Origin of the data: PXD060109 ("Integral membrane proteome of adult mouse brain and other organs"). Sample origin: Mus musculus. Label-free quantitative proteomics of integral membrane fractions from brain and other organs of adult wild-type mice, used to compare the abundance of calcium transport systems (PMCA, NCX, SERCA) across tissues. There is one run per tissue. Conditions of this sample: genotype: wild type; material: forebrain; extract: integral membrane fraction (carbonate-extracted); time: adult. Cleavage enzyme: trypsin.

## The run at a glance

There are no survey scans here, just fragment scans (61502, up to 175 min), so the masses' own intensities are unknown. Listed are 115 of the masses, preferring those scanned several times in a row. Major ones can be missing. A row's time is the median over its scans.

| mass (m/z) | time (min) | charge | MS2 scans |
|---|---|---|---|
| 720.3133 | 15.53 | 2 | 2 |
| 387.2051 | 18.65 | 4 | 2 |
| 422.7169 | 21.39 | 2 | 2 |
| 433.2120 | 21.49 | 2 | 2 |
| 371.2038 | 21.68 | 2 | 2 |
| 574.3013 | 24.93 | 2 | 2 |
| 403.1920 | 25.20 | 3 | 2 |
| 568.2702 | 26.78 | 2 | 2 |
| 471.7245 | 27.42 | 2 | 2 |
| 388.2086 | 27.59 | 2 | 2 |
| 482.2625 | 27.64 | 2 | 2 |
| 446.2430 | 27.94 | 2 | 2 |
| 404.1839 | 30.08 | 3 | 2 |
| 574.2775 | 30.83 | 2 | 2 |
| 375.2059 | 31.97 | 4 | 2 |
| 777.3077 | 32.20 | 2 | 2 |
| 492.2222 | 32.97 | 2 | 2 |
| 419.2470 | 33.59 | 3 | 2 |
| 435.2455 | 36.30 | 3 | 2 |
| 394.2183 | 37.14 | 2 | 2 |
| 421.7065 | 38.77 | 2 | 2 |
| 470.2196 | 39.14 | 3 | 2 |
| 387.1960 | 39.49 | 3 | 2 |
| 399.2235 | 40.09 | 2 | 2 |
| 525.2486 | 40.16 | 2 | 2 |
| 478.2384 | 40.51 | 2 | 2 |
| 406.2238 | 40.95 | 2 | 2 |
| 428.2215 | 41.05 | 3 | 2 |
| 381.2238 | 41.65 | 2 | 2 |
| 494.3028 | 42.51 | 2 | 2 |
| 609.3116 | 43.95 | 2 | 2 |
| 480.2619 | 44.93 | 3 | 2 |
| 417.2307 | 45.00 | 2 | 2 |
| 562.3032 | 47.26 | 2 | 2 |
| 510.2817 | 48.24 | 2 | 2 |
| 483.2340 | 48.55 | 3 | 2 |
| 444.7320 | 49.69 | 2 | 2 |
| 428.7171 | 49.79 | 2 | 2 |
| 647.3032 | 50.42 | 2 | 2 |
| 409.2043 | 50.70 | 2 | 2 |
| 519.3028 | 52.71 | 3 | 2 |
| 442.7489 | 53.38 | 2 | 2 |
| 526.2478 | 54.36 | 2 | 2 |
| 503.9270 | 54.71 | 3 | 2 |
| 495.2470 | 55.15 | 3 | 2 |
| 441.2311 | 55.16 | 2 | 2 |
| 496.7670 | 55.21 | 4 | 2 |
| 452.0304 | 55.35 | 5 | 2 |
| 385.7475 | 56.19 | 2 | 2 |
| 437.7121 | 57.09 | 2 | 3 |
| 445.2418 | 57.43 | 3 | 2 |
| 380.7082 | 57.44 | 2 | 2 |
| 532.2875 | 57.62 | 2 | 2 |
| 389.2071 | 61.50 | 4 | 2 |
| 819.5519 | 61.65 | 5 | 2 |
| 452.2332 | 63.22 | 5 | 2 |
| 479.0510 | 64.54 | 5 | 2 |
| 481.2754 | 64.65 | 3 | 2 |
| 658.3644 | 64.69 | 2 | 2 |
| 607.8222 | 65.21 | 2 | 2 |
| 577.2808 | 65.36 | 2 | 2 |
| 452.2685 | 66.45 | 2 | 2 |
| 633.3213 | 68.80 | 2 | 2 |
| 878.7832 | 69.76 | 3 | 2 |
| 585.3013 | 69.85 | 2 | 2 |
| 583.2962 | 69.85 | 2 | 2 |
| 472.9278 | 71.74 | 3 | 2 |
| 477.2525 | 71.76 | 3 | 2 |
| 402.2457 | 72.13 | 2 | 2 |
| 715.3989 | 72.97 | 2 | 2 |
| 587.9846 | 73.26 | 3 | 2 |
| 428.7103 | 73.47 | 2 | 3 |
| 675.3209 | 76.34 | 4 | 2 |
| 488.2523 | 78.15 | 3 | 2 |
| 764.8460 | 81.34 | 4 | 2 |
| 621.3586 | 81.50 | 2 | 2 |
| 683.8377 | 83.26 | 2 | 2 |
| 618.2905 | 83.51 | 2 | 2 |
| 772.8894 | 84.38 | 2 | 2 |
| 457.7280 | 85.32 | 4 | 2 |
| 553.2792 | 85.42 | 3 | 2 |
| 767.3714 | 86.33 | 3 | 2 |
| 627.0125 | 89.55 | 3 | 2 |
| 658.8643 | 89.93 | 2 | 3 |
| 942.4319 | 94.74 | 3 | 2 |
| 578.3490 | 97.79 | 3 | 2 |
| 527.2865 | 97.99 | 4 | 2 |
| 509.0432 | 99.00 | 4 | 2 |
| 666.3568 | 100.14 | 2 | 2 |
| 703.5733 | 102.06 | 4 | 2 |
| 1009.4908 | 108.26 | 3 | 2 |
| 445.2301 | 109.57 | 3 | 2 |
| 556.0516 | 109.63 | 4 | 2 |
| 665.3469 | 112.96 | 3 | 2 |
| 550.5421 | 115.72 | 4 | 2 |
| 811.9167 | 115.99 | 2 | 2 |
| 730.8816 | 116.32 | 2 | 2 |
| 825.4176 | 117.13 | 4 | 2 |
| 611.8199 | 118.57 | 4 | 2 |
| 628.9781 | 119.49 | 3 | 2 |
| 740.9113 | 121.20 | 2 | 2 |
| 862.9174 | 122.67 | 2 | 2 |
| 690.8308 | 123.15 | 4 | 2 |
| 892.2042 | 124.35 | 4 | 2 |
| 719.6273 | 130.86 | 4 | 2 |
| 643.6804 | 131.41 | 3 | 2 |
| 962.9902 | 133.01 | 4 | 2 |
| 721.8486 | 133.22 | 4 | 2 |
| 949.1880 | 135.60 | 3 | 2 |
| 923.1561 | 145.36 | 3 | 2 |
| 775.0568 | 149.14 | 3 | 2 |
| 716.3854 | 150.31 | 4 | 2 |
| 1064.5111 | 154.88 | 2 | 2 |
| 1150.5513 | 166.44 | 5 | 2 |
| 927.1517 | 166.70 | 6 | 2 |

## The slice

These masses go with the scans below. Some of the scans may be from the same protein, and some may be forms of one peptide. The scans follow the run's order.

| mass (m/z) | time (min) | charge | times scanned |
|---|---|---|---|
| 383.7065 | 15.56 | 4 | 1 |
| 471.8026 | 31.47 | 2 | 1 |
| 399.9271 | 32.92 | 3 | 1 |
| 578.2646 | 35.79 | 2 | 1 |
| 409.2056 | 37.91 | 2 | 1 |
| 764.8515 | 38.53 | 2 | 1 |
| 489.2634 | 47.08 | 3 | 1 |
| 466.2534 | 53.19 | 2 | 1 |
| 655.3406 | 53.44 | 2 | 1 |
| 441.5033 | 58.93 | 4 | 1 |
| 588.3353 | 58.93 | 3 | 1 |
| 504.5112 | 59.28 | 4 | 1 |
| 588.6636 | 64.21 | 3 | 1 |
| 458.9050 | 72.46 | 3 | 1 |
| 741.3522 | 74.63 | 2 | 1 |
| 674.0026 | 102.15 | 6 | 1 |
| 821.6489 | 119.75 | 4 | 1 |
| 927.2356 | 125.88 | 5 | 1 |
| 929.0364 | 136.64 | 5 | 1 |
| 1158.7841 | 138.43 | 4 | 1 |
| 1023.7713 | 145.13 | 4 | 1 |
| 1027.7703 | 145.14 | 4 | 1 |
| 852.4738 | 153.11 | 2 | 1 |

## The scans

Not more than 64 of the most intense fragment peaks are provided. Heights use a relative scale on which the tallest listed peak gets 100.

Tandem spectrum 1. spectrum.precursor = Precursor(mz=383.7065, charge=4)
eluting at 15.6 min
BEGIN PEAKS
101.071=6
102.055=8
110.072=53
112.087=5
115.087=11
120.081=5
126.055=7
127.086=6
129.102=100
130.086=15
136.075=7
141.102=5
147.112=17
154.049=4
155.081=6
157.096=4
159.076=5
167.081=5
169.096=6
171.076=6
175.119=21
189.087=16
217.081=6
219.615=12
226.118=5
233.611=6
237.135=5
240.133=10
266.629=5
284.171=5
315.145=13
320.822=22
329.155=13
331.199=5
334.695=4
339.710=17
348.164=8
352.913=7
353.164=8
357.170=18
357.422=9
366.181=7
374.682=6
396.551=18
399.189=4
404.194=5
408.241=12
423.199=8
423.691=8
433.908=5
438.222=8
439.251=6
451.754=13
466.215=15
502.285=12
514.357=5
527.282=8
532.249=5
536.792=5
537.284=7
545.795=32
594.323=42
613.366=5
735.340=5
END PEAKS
Assignments: 175.119 [y1], 339.710 [y5²⁺], 408.241 [y6²⁺], 451.754 [y7²⁺], 502.285 [y8²⁺], 545.795 [y9²⁺], 594.323 [y10²⁺], 396.551 [y10³⁺], 439.251 [y11³⁺], 217.081 [b2], 331.199 [y5-NH3²⁺], 536.792 [y9-H2O²⁺], 537.284 [y9-NH3²⁺], 189.087 [a2], 102.055 [immonium E], 110.072 [immonium H], 112.087 [immonium R-NH3]
Best hit: SEKPSTSHHRPLR [0.99]
Protein: Protein spire homolog 1 (Spire1, Q52KF3)

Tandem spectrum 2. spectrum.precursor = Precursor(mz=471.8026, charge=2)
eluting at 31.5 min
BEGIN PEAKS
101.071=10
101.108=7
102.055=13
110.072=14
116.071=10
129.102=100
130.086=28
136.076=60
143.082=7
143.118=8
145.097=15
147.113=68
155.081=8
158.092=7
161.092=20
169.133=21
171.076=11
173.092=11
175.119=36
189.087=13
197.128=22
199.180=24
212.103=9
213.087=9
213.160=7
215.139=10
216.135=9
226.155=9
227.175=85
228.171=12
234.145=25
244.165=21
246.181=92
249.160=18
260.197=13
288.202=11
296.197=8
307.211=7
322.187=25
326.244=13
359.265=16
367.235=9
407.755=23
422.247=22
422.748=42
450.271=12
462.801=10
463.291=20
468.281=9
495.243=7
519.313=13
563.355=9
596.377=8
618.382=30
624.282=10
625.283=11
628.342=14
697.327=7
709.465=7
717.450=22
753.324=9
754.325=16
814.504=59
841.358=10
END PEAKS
Assignments: 147.113 [y1], 234.145 [y2], 519.313 [y5], 618.382 [y6], 717.450 [y7], 814.504 [y8], 407.755 [y8²⁺], 226.155 [b2], 596.377 [b6], 709.465 [b7], 129.102 [y1-H2O], 130.086 [y1-NH3], 216.135 [y2-H2O], 307.211 [b3-H2O], 101.108 [a1], 462.801 [precursor-H2O²⁺], 463.291 [precursor-NH3²⁺], 296.197 [PVV internal], 367.235 [PVVA internal], 468.281 [PVVAT internal]
Best hit: KPVVATISK [0.99]
Protein: Cystine/glutamate transporter (Slc7a11, Q9WTR6)

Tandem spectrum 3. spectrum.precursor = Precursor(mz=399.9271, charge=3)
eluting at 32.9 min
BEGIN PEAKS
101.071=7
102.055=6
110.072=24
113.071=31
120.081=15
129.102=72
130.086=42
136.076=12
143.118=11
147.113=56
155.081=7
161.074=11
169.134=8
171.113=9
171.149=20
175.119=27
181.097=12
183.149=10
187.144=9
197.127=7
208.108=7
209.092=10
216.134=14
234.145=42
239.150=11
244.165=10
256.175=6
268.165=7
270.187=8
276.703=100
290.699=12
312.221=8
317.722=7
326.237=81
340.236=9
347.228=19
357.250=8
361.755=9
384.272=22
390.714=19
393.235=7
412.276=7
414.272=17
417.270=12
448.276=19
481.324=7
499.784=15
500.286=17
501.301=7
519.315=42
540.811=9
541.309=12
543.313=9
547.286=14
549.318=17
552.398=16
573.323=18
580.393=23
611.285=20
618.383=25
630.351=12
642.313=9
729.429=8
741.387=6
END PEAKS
Compared with scan 2, the neutral mass is about 255.17 Da heavier. Shared peaks include that scan's y1, y2, y5 and y6. Shifted by that mass: that scan's b2 to 481.324 (b4 here).
Assignments: 147.113 [y1], 234.145 [y2], 347.228 [y3], 448.276 [y4], 519.315 [y5], 618.383 [y6], 256.175 [b2], 384.272 [b3], 481.324 [b4], 580.393 [b5], 290.699 [b5²⁺], 340.236 [b6²⁺], 129.102 [y1-H2O], 130.086 [y1-NH3], 216.134 [y2-H2O], 501.301 [y5-H2O], 239.150 [b2-NH3], 120.081 [b2-NH3²⁺], 417.270 [b8-H2O²⁺], 552.398 [a5]
Best hit: VRKPVVATISK [0.99]
Protein: Cystine/glutamate transporter (Slc7a11, Q9WTR6)

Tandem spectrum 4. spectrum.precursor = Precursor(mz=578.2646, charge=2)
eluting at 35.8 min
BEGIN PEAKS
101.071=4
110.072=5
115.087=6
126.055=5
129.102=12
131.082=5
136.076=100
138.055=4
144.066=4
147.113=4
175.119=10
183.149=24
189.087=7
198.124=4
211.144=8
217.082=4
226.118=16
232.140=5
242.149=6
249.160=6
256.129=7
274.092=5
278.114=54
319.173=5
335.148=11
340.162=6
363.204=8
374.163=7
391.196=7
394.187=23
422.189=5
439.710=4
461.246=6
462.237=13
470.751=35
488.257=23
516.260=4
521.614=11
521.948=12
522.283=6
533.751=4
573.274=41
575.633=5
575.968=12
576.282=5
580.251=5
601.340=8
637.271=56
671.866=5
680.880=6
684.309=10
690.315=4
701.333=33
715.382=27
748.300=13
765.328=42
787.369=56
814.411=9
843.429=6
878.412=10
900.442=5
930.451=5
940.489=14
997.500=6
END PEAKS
Assignments: 175.119 [y1], 232.140 [y2], 319.173 [y3], 580.251 [y5], 637.271 [y6], 765.328 [y7], 878.412 [y8], 439.710 [y8²⁺], 278.114 [b3], 391.196 [b4], 576.282 [b6], 690.315 [b7], 573.274 [y6-CH4SO], 701.333 [y7-CH4SO], 748.300 [y7-NH3], 374.163 [y7-H2O²⁺], 814.411 [y8-CH4SO], 363.204 [a4], 462.237 [GYLQ internal], 101.071 [immonium Q], 136.076 [immonium Y]
Best hit: GGYLQGNM(+15.99)SGR [0.99]
Protein: Cystine/glutamate transporter (Slc7a11, Q9WTR6)
Probable co-eluting peptide: SEPQNLGGAAGR, 2+, precursor 578.79. Ions: 217.082 [b2], 488.257 [y6], 601.340 [y7], 715.382 [y8], 940.489 [y10]

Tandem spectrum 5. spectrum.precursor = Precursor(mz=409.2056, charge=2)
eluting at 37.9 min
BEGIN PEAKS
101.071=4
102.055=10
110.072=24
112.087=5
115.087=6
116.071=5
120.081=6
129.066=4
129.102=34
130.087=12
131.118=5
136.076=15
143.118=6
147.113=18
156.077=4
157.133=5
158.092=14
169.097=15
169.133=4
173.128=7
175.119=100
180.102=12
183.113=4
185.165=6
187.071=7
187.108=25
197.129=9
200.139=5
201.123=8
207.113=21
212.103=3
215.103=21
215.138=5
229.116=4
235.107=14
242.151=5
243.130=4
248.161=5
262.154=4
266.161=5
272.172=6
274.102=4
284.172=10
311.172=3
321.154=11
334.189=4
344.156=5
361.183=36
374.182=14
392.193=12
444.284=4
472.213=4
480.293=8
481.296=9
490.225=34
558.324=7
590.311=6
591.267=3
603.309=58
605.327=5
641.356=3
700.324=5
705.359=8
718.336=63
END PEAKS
Assignments: 175.119 [y1], 361.183 [y3], 490.225 [y4], 603.309 [y5], 718.336 [y6], 215.103 [b2], 158.092 [y1-NH3], 344.156 [y3-NH3], 472.213 [y4-H2O], 700.324 [y6-H2O], 187.108 [a2], 187.071 [EG internal], 201.123 [DL-CO internal], 229.116 [DL internal], 102.055 [immonium E], 112.087 [immonium R-NH3]
Best hit: VDLEGER [0.99]
Protein: Periplakin (Ppl, Q9R269) (or a close relative)

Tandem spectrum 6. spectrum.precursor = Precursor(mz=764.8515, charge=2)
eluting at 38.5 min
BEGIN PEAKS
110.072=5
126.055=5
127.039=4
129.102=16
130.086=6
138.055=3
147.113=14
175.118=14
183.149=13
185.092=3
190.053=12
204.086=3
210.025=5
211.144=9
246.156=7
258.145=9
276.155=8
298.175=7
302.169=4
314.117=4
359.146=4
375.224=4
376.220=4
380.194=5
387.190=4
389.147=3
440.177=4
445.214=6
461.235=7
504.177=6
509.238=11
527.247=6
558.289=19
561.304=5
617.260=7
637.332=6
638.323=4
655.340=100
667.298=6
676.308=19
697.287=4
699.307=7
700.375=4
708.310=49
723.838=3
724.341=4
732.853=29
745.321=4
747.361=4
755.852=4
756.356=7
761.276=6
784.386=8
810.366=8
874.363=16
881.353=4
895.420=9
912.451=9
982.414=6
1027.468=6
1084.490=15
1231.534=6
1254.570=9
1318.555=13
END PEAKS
Assignments: 147.113 [y1], 276.155 [y2], 461.235 [y4], 558.289 [y5], 655.340 [y6], 784.386 [y7], 912.451 [y8], 1027.468 [y9], 1084.490 [y10], 1231.534 [y11], 1318.555 [y12], 708.310 [y13²⁺], 211.144 [b2], 298.175 [b3], 445.214 [b4], 617.260 [b6], 745.321 [b7], 874.363 [b8], 129.102 [y1-H2O], 130.086 [y1-NH3], 258.145 [y2-H2O], 387.190 [y3-NH3], 637.332 [y6-H2O], 638.323 [y6-NH3], 895.420 [y8-NH3], 676.308 [y13-CH4SO²⁺], 699.307 [y13-H2O²⁺], 810.366 [b8-CH4SO], 183.149 [a2], 732.853 [precursor-CH4SO²⁺], 755.852 [precursor-H2O²⁺], 185.092 [PS internal], 380.194 [PPGQ internal], 389.147 [PSM(+15.99)G internal], 504.177 [PSM(+15.99)GD internal], 509.238 [PPGQE internal], 756.356 [precursor-H2O²⁺ isotope]
Best hit: LPSM(+15.99)GDQEPPGQEK [0.99]
Protein: Cystine/glutamate transporter (Slc7a11, Q9WTR6)

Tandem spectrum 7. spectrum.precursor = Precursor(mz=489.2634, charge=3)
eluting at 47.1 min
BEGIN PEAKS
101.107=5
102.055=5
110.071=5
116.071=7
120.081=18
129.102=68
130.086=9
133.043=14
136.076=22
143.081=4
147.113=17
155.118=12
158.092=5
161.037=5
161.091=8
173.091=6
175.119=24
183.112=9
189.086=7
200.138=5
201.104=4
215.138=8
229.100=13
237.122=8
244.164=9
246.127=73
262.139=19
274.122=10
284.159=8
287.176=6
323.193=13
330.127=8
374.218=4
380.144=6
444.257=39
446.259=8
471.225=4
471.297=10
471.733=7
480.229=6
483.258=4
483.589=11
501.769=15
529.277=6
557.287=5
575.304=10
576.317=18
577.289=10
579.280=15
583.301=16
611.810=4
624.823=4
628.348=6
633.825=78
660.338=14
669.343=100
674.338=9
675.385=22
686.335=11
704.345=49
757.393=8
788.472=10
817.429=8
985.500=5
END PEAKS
Assignments: 175.119 [y1], 323.193 [y5²⁺], 444.257 [y7²⁺], 501.769 [y8²⁺], 583.301 [y9²⁺], 633.825 [y10²⁺], 669.343 [y11²⁺], 200.138 [b2], 579.280 [b5], 158.092 [y1-NH3], 628.348 [y5-NH3], 757.393 [y6-NH3], 985.500 [y8-NH3], 624.823 [y10-H2O²⁺], 660.338 [y11-H2O²⁺], 183.112 [b2-NH3], 284.159 [b3-NH3], 101.107 [a1], 483.258 [precursor-H2O³⁺], 483.589 [precursor-NH3³⁺], 173.091 [AT internal], 380.144 [TYD internal], 102.055 [immonium E], 136.076 [immonium Y]
Best hit: KATYDIEVNTRR [0.99]
Protein: Flotillin-1 (Flot1, O08917)

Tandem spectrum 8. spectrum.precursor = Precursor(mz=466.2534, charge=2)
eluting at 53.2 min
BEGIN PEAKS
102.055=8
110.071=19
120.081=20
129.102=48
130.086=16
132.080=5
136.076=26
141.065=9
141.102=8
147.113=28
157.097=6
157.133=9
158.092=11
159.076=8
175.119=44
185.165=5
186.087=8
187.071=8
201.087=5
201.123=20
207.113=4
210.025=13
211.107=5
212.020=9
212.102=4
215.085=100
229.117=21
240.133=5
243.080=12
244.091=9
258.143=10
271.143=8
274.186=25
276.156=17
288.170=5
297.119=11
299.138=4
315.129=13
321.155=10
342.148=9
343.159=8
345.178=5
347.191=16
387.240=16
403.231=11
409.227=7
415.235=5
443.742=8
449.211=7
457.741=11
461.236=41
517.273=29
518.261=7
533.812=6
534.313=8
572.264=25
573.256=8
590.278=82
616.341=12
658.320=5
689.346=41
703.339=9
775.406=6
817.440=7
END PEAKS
Assignments: 175.119 [y1], 274.186 [y2], 403.231 [y3], 518.261 [y4], 658.320 [b5], 158.092 [y1-NH3], 321.155 [b5-NH3²⁺], 457.741 [precursor-NH3²⁺], 102.055 [immonium E]
Best hit: KWVDEVR [0.50]
Protein: ATP-binding cassette sub-family A member 7 (Abca7, Q91V24), if the peptide is right

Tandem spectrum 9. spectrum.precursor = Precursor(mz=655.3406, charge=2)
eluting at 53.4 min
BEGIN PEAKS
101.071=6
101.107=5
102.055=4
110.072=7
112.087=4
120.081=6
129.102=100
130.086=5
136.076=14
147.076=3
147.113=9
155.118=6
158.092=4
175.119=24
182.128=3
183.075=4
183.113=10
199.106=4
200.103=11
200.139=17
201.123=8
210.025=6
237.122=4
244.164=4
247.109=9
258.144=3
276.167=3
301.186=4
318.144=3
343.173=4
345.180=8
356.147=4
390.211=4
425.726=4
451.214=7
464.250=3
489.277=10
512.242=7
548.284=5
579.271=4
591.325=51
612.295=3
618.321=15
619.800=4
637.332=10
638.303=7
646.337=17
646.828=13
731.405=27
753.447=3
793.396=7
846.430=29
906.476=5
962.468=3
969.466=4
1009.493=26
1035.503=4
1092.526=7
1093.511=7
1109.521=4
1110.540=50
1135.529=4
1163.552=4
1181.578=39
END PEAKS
Relative to scan 7, the neutral mass is about 156.10 Da lighter. Recurring here: that scan's b2, b5 and y1.
Assignments: 175.119 [y1], 276.167 [y2], 390.211 [y3], 489.277 [y4], 618.321 [y5], 731.405 [y6], 846.430 [y7], 1009.493 [y8], 1110.540 [y9], 1181.578 [y10], 200.139 [b2], 301.186 [b3], 464.250 [b4], 579.271 [b5], 158.092 [y1-NH3], 1092.526 [y9-H2O], 1093.511 [y9-NH3], 182.128 [b2-H2O], 183.113 [b2-NH3], 101.107 [a1], 646.337 [precursor-H2O²⁺], 646.828 [precursor-NH3²⁺], 102.055 [immonium E], 112.087 [immonium R-NH3], 136.076 [immonium Y]
Best hit: KATYDIEVNTR [0.99]
Protein: Flotillin-1 (Flot1, O08917)

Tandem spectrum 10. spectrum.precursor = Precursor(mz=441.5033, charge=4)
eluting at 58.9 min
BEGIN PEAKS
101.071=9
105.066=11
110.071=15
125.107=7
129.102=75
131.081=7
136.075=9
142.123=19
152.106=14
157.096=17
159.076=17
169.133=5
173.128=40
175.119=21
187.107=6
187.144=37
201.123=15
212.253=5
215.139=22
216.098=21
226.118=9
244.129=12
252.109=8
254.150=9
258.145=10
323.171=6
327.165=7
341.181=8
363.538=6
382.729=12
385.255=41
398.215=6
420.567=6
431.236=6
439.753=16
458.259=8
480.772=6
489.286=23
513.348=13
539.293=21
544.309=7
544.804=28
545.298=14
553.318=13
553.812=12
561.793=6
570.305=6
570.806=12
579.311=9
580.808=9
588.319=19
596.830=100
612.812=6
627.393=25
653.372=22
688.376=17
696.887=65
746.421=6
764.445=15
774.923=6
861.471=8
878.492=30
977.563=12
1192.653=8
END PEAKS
Assignments: 175.119 [y1], 385.255 [y3], 513.348 [y4], 627.393 [y5], 764.445 [y6], 382.729 [y6²⁺], 878.492 [y7], 439.753 [y7²⁺], 977.563 [y8], 489.286 [y8²⁺], 553.318 [y9²⁺], 1192.653 [y10], 596.830 [y10²⁺], 653.372 [y11²⁺], 696.887 [y12²⁺], 746.421 [y13²⁺], 215.139 [b2], 458.259 [b5], 861.471 [y7-NH3], 431.236 [y7-NH3²⁺], 480.772 [y8-NH3²⁺], 544.804 [y9-NH3²⁺], 588.319 [y10-NH3²⁺], 688.376 [y12-NH3²⁺], 254.150 [b3-H2O], 187.144 [a2], 129.102 [GV-CO internal], 131.081 [TG-CO internal], 157.096 [GV internal], 159.076 [TG internal], 173.128 [SI-CO internal], 187.107 [VS internal], 201.123 [SI internal], 216.098 [SQ internal], 226.118 [GVS-H2O internal], 244.129 [GVS internal], 252.109 [NH internal], 258.145 [TGV internal], 101.071 [immonium Q], 110.071 [immonium H]
Best hit: LTGVSISQVNHNKPLR [0.99]
Protein: Flotillin-1 (Flot1, O08917)

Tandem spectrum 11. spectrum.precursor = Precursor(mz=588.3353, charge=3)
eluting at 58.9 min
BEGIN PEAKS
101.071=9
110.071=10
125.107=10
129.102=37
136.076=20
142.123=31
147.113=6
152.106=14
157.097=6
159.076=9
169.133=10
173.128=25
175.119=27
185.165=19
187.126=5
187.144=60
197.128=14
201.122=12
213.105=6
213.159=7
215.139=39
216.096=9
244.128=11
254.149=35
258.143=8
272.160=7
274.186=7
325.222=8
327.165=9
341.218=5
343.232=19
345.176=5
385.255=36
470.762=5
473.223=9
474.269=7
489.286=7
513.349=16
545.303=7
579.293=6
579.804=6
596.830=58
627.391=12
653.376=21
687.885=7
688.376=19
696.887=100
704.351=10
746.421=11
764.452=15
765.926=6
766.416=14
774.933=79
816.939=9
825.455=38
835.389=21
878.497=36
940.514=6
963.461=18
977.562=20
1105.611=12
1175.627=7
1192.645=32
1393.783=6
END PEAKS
Same neutral mass as scan 10, in a different charge state and at about the same time. The peaks in common include scan 10's y7, y8, y8²⁺, y10, y10²⁺, y11²⁺, y12²⁺ and y13²⁺.
Assignments: 175.119 [y1], 385.255 [y3], 513.349 [y4], 627.391 [y5], 764.452 [y6], 878.497 [y7], 977.562 [y8], 489.286 [y8²⁺], 1105.611 [y9], 1192.645 [y10], 596.830 [y10²⁺], 653.376 [y11²⁺], 696.887 [y12²⁺], 746.421 [y13²⁺], 774.933 [y14²⁺], 825.455 [y15²⁺], 215.139 [b2], 272.160 [b3], 1175.627 [y10-NH3], 687.885 [y12-H2O²⁺], 688.376 [y12-NH3²⁺], 765.926 [y14-H2O²⁺], 766.416 [y14-NH3²⁺], 816.939 [y15-NH3²⁺], 197.128 [b2-H2O], 254.149 [b3-H2O], 187.144 [a2], 129.102 [GV-CO internal], 157.097 [GV internal], 159.076 [TG internal], 173.128 [SI-CO internal], 201.122 [SI internal], 216.096 [SQ internal], 244.128 [GVS internal], 258.143 [TGV internal], 345.176 [TGVS internal], 101.071 [immonium Q], 110.071 [immonium H]
Best hit: LTGVSISQVNHNKPLR [0.99]
Protein: Flotillin-1 (Flot1, O08917)

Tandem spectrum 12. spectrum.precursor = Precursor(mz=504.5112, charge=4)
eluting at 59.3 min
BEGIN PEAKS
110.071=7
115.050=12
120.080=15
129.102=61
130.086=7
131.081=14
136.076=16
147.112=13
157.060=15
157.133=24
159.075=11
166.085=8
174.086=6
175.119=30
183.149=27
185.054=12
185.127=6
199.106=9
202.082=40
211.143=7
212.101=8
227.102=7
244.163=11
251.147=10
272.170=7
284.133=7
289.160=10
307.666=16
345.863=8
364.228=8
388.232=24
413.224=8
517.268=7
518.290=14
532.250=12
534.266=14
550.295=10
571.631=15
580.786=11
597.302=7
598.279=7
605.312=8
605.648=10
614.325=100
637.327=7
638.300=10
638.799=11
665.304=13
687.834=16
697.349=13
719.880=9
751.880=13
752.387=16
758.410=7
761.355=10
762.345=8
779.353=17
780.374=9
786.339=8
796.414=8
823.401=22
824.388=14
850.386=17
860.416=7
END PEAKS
Assignments: 175.119 [y1], 289.160 [y2], 388.232 [y3], 517.268 [y4], 614.325 [y5], 307.666 [y5²⁺], 761.355 [y6], 860.416 [y7], 580.786 [y10²⁺], 638.300 [y11²⁺], 687.834 [y12²⁺], 751.880 [y13²⁺], 571.631 [y15³⁺], 605.312 [y16³⁺], 202.082 [b2], 597.302 [y5-NH3], 719.880 [y13-CH4SO²⁺], 185.054 [b2-NH3], 174.086 [a2], 605.648 [y16³⁺ isotope], 638.799 [y11²⁺ isotope], 752.387 [y13²⁺ isotope]
Best hit: SNTPIKVDGKDVM(+15.99)PEVNR [0.99]
Protein: Glucose-6-phosphate isomerase (Gpi, P06745)

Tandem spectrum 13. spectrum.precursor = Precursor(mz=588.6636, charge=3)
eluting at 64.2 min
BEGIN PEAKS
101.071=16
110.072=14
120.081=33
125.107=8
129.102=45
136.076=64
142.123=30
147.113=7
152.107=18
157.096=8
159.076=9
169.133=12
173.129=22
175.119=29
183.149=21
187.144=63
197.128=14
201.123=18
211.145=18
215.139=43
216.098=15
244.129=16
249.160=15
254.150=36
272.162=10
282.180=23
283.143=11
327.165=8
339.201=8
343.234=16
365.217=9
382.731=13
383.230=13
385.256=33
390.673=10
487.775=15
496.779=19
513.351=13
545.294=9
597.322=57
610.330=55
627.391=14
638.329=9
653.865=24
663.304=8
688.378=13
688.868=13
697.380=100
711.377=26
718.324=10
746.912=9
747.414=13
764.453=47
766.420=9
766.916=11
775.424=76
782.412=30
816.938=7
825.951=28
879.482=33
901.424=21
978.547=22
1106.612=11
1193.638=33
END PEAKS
Compared with scan 10, the neutral mass is about 0.98 Da heavier. The peaks in common include that scan's b2, y1, y3, y4, y5, y6 and y6²⁺. Shifted by that mass, divided by the ion's charge: that scan's y7 to 879.482, y8 to 978.547, y10 to 1193.638, y10²⁺ to 597.322, y11²⁺ to 653.865.
Assignments: 175.119 [y1], 385.256 [y3], 513.351 [y4], 627.391 [y5], 764.453 [y6], 382.731 [y6²⁺], 879.482 [y7], 978.547 [y8], 1106.612 [y9], 1193.638 [y10], 597.322 [y10²⁺], 653.865 [y11²⁺], 697.380 [y12²⁺], 746.912 [y13²⁺], 775.424 [y14²⁺], 825.951 [y15²⁺], 215.139 [b2], 272.162 [b3], 545.294 [y9-NH3²⁺], 688.378 [y12-H2O²⁺], 688.868 [y12-NH3²⁺], 766.420 [y14-H2O²⁺], 766.916 [y14-NH3²⁺], 816.938 [y15-H2O²⁺], 197.128 [b2-H2O], 254.150 [b3-H2O], 187.144 [a2], 129.102 [GV-CO internal], 157.096 [GV internal], 159.076 [TG internal], 173.129 [SI-CO internal], 183.149 [PL-CO internal], 201.123 [SI internal], 211.145 [PL internal], 216.098 [SQ internal], 244.129 [GVS internal], 101.071 [immonium Q], 110.072 [immonium H], 747.414 [y13²⁺ isotope]
Best hit: LTGVSISQVN(+0.98)HNKPLR [0.99]
Protein: Flotillin-1 (Flot1, O08917)

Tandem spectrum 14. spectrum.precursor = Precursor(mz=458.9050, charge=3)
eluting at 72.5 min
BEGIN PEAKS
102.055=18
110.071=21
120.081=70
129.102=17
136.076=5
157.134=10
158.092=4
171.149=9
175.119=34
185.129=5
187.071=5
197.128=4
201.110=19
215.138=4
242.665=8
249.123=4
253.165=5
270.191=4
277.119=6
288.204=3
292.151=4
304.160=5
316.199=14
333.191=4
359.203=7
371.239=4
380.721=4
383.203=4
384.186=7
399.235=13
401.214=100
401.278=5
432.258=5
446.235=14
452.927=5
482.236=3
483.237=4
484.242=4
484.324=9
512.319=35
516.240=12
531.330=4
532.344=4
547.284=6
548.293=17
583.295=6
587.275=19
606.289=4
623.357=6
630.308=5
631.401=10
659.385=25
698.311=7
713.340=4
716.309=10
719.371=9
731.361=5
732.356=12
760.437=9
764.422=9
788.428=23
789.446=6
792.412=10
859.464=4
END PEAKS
Assignments: 175.119 [y1], 304.160 [y2], 401.214 [y3], 201.110 [y3²⁺], 516.240 [y4], 587.275 [y5], 270.191 [b2], 399.235 [b3], 512.319 [b4], 659.385 [b5], 788.428 [b6], 859.464 [b7], 158.092 [y1-NH3], 383.203 [y3-H2O], 384.186 [y3-NH3], 698.311 [y6-H2O], 253.165 [b2-NH3], 371.239 [a3], 484.324 [a4], 760.437 [a6], 187.071 [AD internal], 249.123 [FE-CO internal], 277.119 [FE internal], 102.055 [immonium E], 120.081 [immonium F]
Best hit: LRELFEADPER [0.99]
Protein: Glucose-6-phosphate isomerase (Gpi, P06745)

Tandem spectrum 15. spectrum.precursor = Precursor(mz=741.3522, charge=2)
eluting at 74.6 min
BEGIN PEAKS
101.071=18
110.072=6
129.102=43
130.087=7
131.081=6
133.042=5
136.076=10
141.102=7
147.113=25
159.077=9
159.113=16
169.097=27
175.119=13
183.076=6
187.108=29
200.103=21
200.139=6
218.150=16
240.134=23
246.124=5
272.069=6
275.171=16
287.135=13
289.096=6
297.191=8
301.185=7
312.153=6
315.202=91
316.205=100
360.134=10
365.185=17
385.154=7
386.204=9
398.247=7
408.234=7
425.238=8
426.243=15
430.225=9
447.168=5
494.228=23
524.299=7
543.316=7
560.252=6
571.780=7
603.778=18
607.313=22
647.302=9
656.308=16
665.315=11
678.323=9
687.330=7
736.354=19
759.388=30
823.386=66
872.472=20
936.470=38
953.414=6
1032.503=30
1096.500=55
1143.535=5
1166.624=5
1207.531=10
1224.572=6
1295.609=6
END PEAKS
Assignments: 147.113 [y1], 218.150 [y2], 365.185 [y3], 494.228 [y4], 607.313 [y5], 736.354 [y6], 823.386 [y7], 936.470 [y8], 1096.500 [y9], 187.108 [b2], 386.204 [b4], 129.102 [y1-H2O], 130.087 [y1-NH3], 200.139 [y2-H2O], 301.185 [y3-CH4SO], 543.316 [y5-CH4SO], 759.388 [y7-CH4SO], 872.472 [y8-CH4SO], 1032.503 [y9-CH4SO], 1207.531 [y10-NH3], 603.778 [y10-H2O²⁺], 169.097 [b2-H2O], 240.134 [b3-H2O], 159.113 [a2], 287.135 [SAQ internal], 360.134 [AQC(+57.02) internal], 447.168 [SAQC(+57.02) internal], 101.071 [immonium Q], 133.042 [immonium C(cam)]
Best hit: VSAQC(+57.02)LSEIEM(+15.99)AK [0.99]
Protein: Flotillin-1 (Flot1, O08917)

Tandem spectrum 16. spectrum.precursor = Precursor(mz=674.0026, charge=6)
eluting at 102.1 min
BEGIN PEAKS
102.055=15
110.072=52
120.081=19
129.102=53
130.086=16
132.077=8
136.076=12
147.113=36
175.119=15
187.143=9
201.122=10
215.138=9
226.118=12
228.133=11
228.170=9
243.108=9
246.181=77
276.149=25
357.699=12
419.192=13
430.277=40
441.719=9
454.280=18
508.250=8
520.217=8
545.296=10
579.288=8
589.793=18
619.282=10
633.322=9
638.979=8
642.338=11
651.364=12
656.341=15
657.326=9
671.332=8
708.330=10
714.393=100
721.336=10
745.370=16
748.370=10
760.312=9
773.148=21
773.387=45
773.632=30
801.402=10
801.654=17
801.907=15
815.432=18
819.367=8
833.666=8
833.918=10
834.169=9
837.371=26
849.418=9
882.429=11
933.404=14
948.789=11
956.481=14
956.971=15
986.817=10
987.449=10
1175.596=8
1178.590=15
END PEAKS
Assignments: none
Best hit: no confident match

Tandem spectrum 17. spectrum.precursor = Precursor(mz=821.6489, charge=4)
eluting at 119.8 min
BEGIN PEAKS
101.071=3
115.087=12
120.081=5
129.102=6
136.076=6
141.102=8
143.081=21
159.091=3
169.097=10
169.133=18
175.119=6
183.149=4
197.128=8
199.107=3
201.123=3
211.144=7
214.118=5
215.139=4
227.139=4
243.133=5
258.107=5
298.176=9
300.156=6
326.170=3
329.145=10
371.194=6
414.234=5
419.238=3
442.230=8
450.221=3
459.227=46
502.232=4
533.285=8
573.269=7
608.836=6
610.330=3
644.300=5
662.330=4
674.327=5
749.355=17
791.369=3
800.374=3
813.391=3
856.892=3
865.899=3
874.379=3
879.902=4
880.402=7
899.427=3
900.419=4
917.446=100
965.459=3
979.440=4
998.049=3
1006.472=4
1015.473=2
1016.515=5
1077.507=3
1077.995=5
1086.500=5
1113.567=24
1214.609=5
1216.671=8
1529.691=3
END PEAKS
Assignments: 175.119 [y1], 1113.567 [y9], 459.227 [b4], 917.446 [b8], 856.892 [b14²⁺], 899.427 [b8-H2O], 900.419 [b8-NH3], 450.221 [b8-H2O²⁺], 101.071 [a1], 326.170 [PVE internal], 502.232 [VEC(+57.02)L internal], 120.081 [immonium F], 136.076 [immonium Y]
Best hit: QSSRSLEEFC(+57.02)YPVEC(+57.02)LALTVEEVMHIR picked at isotope +1 [0.20]; else ISC(+57.02)QVNSAVEEKGFLTIFEDVSGFGAWHR [0.10]
Protein: Protein spire homolog 1 (Spire1, Q52KF3), if the peptide is right

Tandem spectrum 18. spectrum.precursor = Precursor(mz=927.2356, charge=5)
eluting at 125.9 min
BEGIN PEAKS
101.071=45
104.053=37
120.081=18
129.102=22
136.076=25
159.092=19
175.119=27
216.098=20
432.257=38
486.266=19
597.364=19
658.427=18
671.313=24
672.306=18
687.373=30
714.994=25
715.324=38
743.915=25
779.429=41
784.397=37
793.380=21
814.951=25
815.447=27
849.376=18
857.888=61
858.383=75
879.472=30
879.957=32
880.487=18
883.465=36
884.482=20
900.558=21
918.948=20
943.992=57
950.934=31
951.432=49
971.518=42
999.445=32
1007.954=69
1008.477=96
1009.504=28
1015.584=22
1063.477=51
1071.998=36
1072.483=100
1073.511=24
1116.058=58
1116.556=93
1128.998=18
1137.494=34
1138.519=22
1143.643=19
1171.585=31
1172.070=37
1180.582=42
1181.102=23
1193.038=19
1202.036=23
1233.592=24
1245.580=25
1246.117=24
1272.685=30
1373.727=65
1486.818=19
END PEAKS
Assignments: 175.119 [y1], 432.257 [y3], 658.427 [y5], 900.558 [y7], 1015.584 [y8], 1143.643 [y9], 1272.685 [y10], 1373.727 [y11], 687.373 [y11²⁺], 1486.818 [y12], 743.915 [y12²⁺], 779.429 [y13²⁺], 814.951 [y14²⁺], 879.472 [y15²⁺], 943.992 [y16²⁺], 1116.058 [y19²⁺], 671.313 [b5], 784.397 [b6], 883.465 [b7], 793.380 [b13²⁺], 857.888 [b14²⁺], 950.934 [b15²⁺], 1007.954 [b16²⁺], 672.306 [b16³⁺], 1071.998 [b17²⁺], 714.994 [b17³⁺], 1137.494 [b18²⁺], 1171.585 [y20-NH3²⁺], 849.376 [b14-NH3²⁺], 999.445 [b16-NH3²⁺], 1063.477 [b17-NH3²⁺], 1128.998 [b18-NH3²⁺], 101.071 [a1], 216.098 [QS internal], 104.053 [immonium M], 120.081 [immonium F], 159.092 [immonium W], 715.324 [b17³⁺ isotope], 815.447 [y14²⁺ isotope], 858.383 [b14²⁺ isotope], 951.432 [b15²⁺ isotope], 1116.556 [y19²⁺ isotope]
Best hit: QREEQLVSFDSHEEWNQMQSQEEEAAITEQDLELIKER [0.99]
Protein: Syntaxin-12 (Stx12, Q9ER00)

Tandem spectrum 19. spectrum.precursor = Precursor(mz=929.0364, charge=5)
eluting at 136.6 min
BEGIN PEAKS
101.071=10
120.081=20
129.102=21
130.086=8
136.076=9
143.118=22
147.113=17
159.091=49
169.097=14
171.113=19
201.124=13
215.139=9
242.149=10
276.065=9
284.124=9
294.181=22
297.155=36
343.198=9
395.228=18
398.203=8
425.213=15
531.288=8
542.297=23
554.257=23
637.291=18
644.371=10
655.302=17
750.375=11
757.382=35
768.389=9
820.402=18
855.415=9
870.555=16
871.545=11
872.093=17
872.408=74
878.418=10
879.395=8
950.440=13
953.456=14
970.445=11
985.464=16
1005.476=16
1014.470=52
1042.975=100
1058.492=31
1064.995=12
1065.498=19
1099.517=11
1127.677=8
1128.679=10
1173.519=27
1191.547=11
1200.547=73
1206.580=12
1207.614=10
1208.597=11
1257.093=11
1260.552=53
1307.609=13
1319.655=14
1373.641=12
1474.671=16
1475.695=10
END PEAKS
Assignments: 147.113 [y1], 294.181 [y2], 395.228 [y3], 542.297 [y4], 757.382 [y6], 872.408 [y7], 1058.492 [y8], 1173.519 [y9], 1260.552 [y10], 1373.641 [y11], 1474.671 [y12], 1014.470 [y17²⁺], 1064.995 [y18²⁺], 171.113 [b2], 242.149 [b3], 343.198 [b4], 1206.580 [b11], 1319.655 [b12], 985.464 [b17²⁺], 1042.975 [b18²⁺], 1099.517 [b19²⁺], 1200.547 [b21²⁺], 1257.093 [b22²⁺], 1307.609 [b23²⁺], 129.102 [y1-H2O], 130.086 [y1-NH3], 1191.547 [b21-H2O²⁺], 143.118 [a2], 169.097 [PA internal], 201.124 [LS internal], 215.139 [LT internal], 297.155 [PAQ internal], 398.203 [TPAQ internal], 425.213 [PAQQ internal], 554.257 [PAQQE internal], 655.302 [PAQQET internal], 101.071 [immonium Q], 120.081 [immonium F], 136.076 [immonium Y], 159.091 [immonium W], 1065.498 [y18²⁺ isotope]
Best hit: GLATFC(+57.02)LDKEALKDEYDDLSDLTPAQQETLSDWDSQFTFK [0.99]
Protein: Membrane-associated progesterone receptor component 1 (Pgrmc1, O55022)

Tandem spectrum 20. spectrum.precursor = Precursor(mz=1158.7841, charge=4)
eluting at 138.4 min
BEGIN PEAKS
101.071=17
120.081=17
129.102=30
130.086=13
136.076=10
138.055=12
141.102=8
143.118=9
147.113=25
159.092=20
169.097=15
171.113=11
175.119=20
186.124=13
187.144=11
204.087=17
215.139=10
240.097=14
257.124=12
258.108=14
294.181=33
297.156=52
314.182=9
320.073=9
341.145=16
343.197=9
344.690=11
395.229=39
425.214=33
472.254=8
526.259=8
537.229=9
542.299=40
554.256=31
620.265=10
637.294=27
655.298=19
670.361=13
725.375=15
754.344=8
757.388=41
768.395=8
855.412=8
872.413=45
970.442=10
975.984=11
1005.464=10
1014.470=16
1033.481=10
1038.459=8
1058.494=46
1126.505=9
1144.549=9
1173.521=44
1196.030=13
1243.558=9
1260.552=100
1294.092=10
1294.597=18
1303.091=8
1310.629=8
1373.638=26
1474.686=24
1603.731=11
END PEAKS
Relative to scan 19, this peptide measures about 9.04 Da lighter. Shared peaks include scan 19's y6, y7, y8, y9, y10, y11, y12 and y17²⁺. Shifted by that mass, divided by the ion's charge: scan 19's b12 to 1310.629, b18²⁺ to 1038.459, b21²⁺ to 1196.030, b23²⁺ to 1303.091.
Assignments: 147.113 [y1], 294.181 [y2], 395.229 [y3], 542.299 [y4], 670.361 [y5], 757.388 [y6], 872.413 [y7], 1058.494 [y8], 1173.521 [y9], 1260.552 [y10], 1373.638 [y11], 1474.686 [y12], 1603.731 [y13], 1014.470 [y17²⁺], 171.113 [b2], 343.197 [b4], 754.344 [b7], 1126.505 [b10], 1310.629 [b12], 1038.459 [b18²⁺], 1196.030 [b21²⁺], 1303.091 [b23²⁺], 129.102 [y1-H2O], 130.086 [y1-NH3], 1005.464 [y17-H2O²⁺], 472.254 [b5-H2O], 1243.558 [b22-H2O²⁺], 1294.092 [b23-H2O²⁺], 143.118 [a2], 141.102 [PA-CO internal], 169.097 [PA internal], 187.144 [LT-CO internal], 215.139 [LT internal], 240.097 [QE-H2O internal], 257.124 [QQ internal], 258.108 [QE internal], 297.156 [PAQ internal], 425.214 [PAQQ internal], 554.256 [PAQQE internal], 101.071 [immonium Q], 120.081 [immonium F], 136.076 [immonium Y], 159.092 [immonium W], 1294.597 [b23-H2O²⁺ isotope]
Best hit: GLATFC(+47.98)LDKEALKDEYDDLSDLTPAQQETLSDWDSQFTFK [0.85]
Protein: Membrane-associated progesterone receptor component 1 (Pgrmc1, O55022)

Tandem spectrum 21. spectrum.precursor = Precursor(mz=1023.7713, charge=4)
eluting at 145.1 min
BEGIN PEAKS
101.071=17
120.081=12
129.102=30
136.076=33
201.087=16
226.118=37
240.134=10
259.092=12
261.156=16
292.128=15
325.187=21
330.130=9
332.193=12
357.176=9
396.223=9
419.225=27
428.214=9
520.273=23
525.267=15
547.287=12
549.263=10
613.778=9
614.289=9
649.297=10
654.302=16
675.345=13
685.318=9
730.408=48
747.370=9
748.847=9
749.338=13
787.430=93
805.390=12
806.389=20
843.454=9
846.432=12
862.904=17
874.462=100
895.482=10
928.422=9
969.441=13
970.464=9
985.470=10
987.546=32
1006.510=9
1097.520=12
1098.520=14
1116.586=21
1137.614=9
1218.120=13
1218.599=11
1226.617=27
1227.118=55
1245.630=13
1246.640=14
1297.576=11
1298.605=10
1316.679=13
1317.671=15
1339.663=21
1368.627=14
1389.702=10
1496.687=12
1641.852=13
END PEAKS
Assignments: 261.156 [y2], 332.193 [y3], 419.225 [y4], 520.273 [y5], 730.408 [y7], 787.430 [y8], 874.462 [y9], 987.546 [y10], 1116.586 [y11], 1245.630 [y12], 1316.679 [y13], 547.287 [b5], 675.345 [b6], 806.389 [b7], 969.441 [b8], 1097.520 [b9], 549.263 [b9²⁺], 613.778 [b10²⁺], 1297.576 [b11], 649.297 [b11²⁺], 1368.627 [b12], 1496.687 [b13], 748.847 [b13²⁺], 805.390 [b14²⁺], 862.904 [b15²⁺], 928.422 [b16²⁺], 1226.617 [b21²⁺], 129.102 [y1-H2O], 201.087 [AE internal], 226.118 [PQ internal], 259.092 [EE internal], 292.128 [YQ internal], 325.187 [PQV internal], 330.130 [AEE internal], 357.176 [QLD internal], 396.223 [PQVA internal], 428.214 [AQLD internal], 525.267 [PQVAE internal], 101.071 [immonium Q], 120.081 [immonium F], 136.076 [immonium Y], 1098.520 [b9 isotope], 1227.118 [b21²⁺ isotope], 1246.640 [y12 isotope], 1317.671 [y13 isotope]
Best hit: KAEAFQMYQEAAQLDMLLEKLPQVAEEISGPLTSANK [0.99]
Protein: Flotillin-1 (Flot1, O08917)

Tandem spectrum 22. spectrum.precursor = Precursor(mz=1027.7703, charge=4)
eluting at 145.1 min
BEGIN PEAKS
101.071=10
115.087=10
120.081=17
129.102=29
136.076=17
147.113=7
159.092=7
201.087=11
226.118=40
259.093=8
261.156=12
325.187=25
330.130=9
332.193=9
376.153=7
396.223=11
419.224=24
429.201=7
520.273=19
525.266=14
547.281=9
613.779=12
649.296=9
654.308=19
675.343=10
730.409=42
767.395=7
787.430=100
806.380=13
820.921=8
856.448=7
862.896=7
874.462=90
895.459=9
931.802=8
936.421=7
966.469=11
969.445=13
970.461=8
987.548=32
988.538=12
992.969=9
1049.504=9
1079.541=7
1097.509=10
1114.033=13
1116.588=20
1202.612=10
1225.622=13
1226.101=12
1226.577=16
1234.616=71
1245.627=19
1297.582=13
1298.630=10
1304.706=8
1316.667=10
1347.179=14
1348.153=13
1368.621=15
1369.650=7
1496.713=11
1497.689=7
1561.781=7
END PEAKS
Compared with scan 21, the neutral mass is about 16.00 Da heavier. The peaks in common include scan 21's y5, y7, y8, y9, y10, y11, y12 and y13. Shifted by that mass, divided by the ion's charge: that scan's b16²⁺ to 936.421, b21²⁺ to 1234.616.
Assignments: 147.113 [y1], 261.156 [y2], 332.193 [y3], 419.224 [y4], 520.273 [y5], 730.409 [y7], 787.430 [y8], 874.462 [y9], 987.548 [y10], 1116.588 [y11], 1245.627 [y12], 1316.667 [y13], 820.921 [y16²⁺], 547.281 [b5], 675.343 [b6], 806.380 [b7], 969.445 [b8], 1097.509 [b9], 613.779 [b10²⁺], 1297.582 [b11], 649.296 [b11²⁺], 1368.621 [b12], 862.896 [b15²⁺], 936.421 [b16²⁺], 992.969 [b17²⁺], 1049.504 [b18²⁺], 1114.033 [b19²⁺], 1234.616 [b21²⁺], 1347.179 [b23²⁺], 129.102 [y1-H2O], 856.448 [y9-H2O], 1561.781 [y29-NH3²⁺], 1225.622 [b21-H2O²⁺], 1226.101 [b21-NH3²⁺], 201.087 [AE internal], 226.118 [PQ internal], 259.093 [EE internal], 325.187 [PQV internal], 330.130 [AEE internal], 376.153 [LDM(+15.99) internal], 396.223 [PQVA internal], 429.201 [VAEE internal], 525.266 [PQVAE internal], 654.308 [PQVAEE internal], 101.071 [immonium Q], 120.081 [immonium F], 136.076 [immonium Y]
Best hit: KAEAFQMYQEAAQLDM(+15.99)LLEKLPQVAEEISGPLTSANK [0.99]
Protein: Flotillin-1 (Flot1, O08917)

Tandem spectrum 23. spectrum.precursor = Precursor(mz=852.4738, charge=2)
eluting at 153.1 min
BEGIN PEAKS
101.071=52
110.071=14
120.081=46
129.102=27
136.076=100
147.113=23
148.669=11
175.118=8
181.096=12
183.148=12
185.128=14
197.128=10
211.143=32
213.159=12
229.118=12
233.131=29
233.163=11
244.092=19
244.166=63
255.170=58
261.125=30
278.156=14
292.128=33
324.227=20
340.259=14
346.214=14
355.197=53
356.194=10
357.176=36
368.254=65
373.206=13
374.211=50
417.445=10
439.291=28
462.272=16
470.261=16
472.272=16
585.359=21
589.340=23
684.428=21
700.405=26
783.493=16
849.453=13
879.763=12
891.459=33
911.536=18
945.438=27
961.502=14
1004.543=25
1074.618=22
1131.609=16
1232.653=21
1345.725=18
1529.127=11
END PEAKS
Assignments: 147.113 [y1], 278.156 [y2], 462.272 [y4], 891.459 [y8], 1004.543 [y9], 255.170 [b2], 368.254 [b3], 439.291 [b4], 700.405 [b6], 129.102 [y1-H2O], 261.125 [y2-NH3], 374.211 [y3-NH3], 340.259 [a3], 101.071 [immonium Q], 120.081 [immonium F]
Best hit: (+27.99)-ILLANFLAQTEALMK [0.90]
Protein: Glucose-6-phosphate isomerase (Gpi, P06745)

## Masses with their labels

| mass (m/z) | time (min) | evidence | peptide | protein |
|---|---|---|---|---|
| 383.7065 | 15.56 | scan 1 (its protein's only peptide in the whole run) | SEKPSTSHHRPLR | Spire1 (rests on one peptide) |
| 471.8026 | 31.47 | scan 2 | KPVVATISK | Slc7a11 |
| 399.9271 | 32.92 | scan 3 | VRKPVVATISK | Slc7a11 |
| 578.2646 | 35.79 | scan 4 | GGYLQGNM(+15.99)SGR | Slc7a11 |
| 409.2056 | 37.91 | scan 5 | VDLEGER | Ppl (or a close relative) |
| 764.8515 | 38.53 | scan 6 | LPSM(+15.99)GDQEPPGQEK | Slc7a11 |
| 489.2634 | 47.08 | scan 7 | KATYDIEVNTRR | Flot1 |
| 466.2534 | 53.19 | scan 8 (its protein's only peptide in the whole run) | KWVDEVR (uncertain) | Abca7, if the peptide is right (rests on one peptide) |
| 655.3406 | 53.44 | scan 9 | KATYDIEVNTR | Flot1 |
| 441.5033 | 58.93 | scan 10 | LTGVSISQVNHNKPLR | Flot1 |
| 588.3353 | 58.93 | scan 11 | LTGVSISQVNHNKPLR | Flot1 |
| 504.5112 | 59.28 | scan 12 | SNTPIKVDGKDVM(+15.99)PEVNR | Gpi |
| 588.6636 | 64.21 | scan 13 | LTGVSISQVN(+0.98)HNKPLR | Flot1 |
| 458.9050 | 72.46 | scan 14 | LRELFEADPER | Gpi |
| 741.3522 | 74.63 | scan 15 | VSAQC(+57.02)LSEIEM(+15.99)AK | Flot1 |
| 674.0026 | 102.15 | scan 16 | no label | - |
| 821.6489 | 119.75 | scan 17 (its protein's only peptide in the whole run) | QSSRSLEEFC(+57.02)YPVEC(+57.02)LALTVEEVMHIR picked at isotope +1 (only a guess) | Spire1, if the peptide is right (rests on one peptide) |
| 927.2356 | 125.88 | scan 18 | QREEQLVSFDSHEEWNQMQSQEEEAAITEQDLELIKER | Stx12 |
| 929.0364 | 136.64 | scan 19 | GLATFC(+57.02)LDKEALKDEYDDLSDLTPAQQETLSDWDSQFTFK | Pgrmc1 |
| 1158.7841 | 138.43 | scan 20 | GLATFC(+47.98)LDKEALKDEYDDLSDLTPAQQETLSDWDSQFTFK | Pgrmc1 |
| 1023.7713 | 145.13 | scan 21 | KAEAFQMYQEAAQLDMLLEKLPQVAEEISGPLTSANK | Flot1 |
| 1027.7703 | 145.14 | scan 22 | KAEAFQMYQEAAQLDM(+15.99)LLEKLPQVAEEISGPLTSANK | Flot1 |
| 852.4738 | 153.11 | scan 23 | (+27.99)-ILLANFLAQTEALMK | Gpi |

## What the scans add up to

- Scans 2, 3, 4 and 6: 4 peptides of Cystine/glutamate transporter (Slc7a11, Q9WTR6). These scans cover residues 2-37 of its 502 residues.
- Scans 7, 9, 10, 11, 13, 15, 21 and 22: 5 peptides of Flotillin-1 (Flot1, O08917). These scans cover residues 199-211, 220-231, 341-377 and 411-426 of its 428 residues.
- Scans 12, 14 and 23: 3 peptides of Glucose-6-phosphate isomerase (Gpi, P06745). These scans cover residues 26-36, 107-124 and 424-438 of its 558 residues.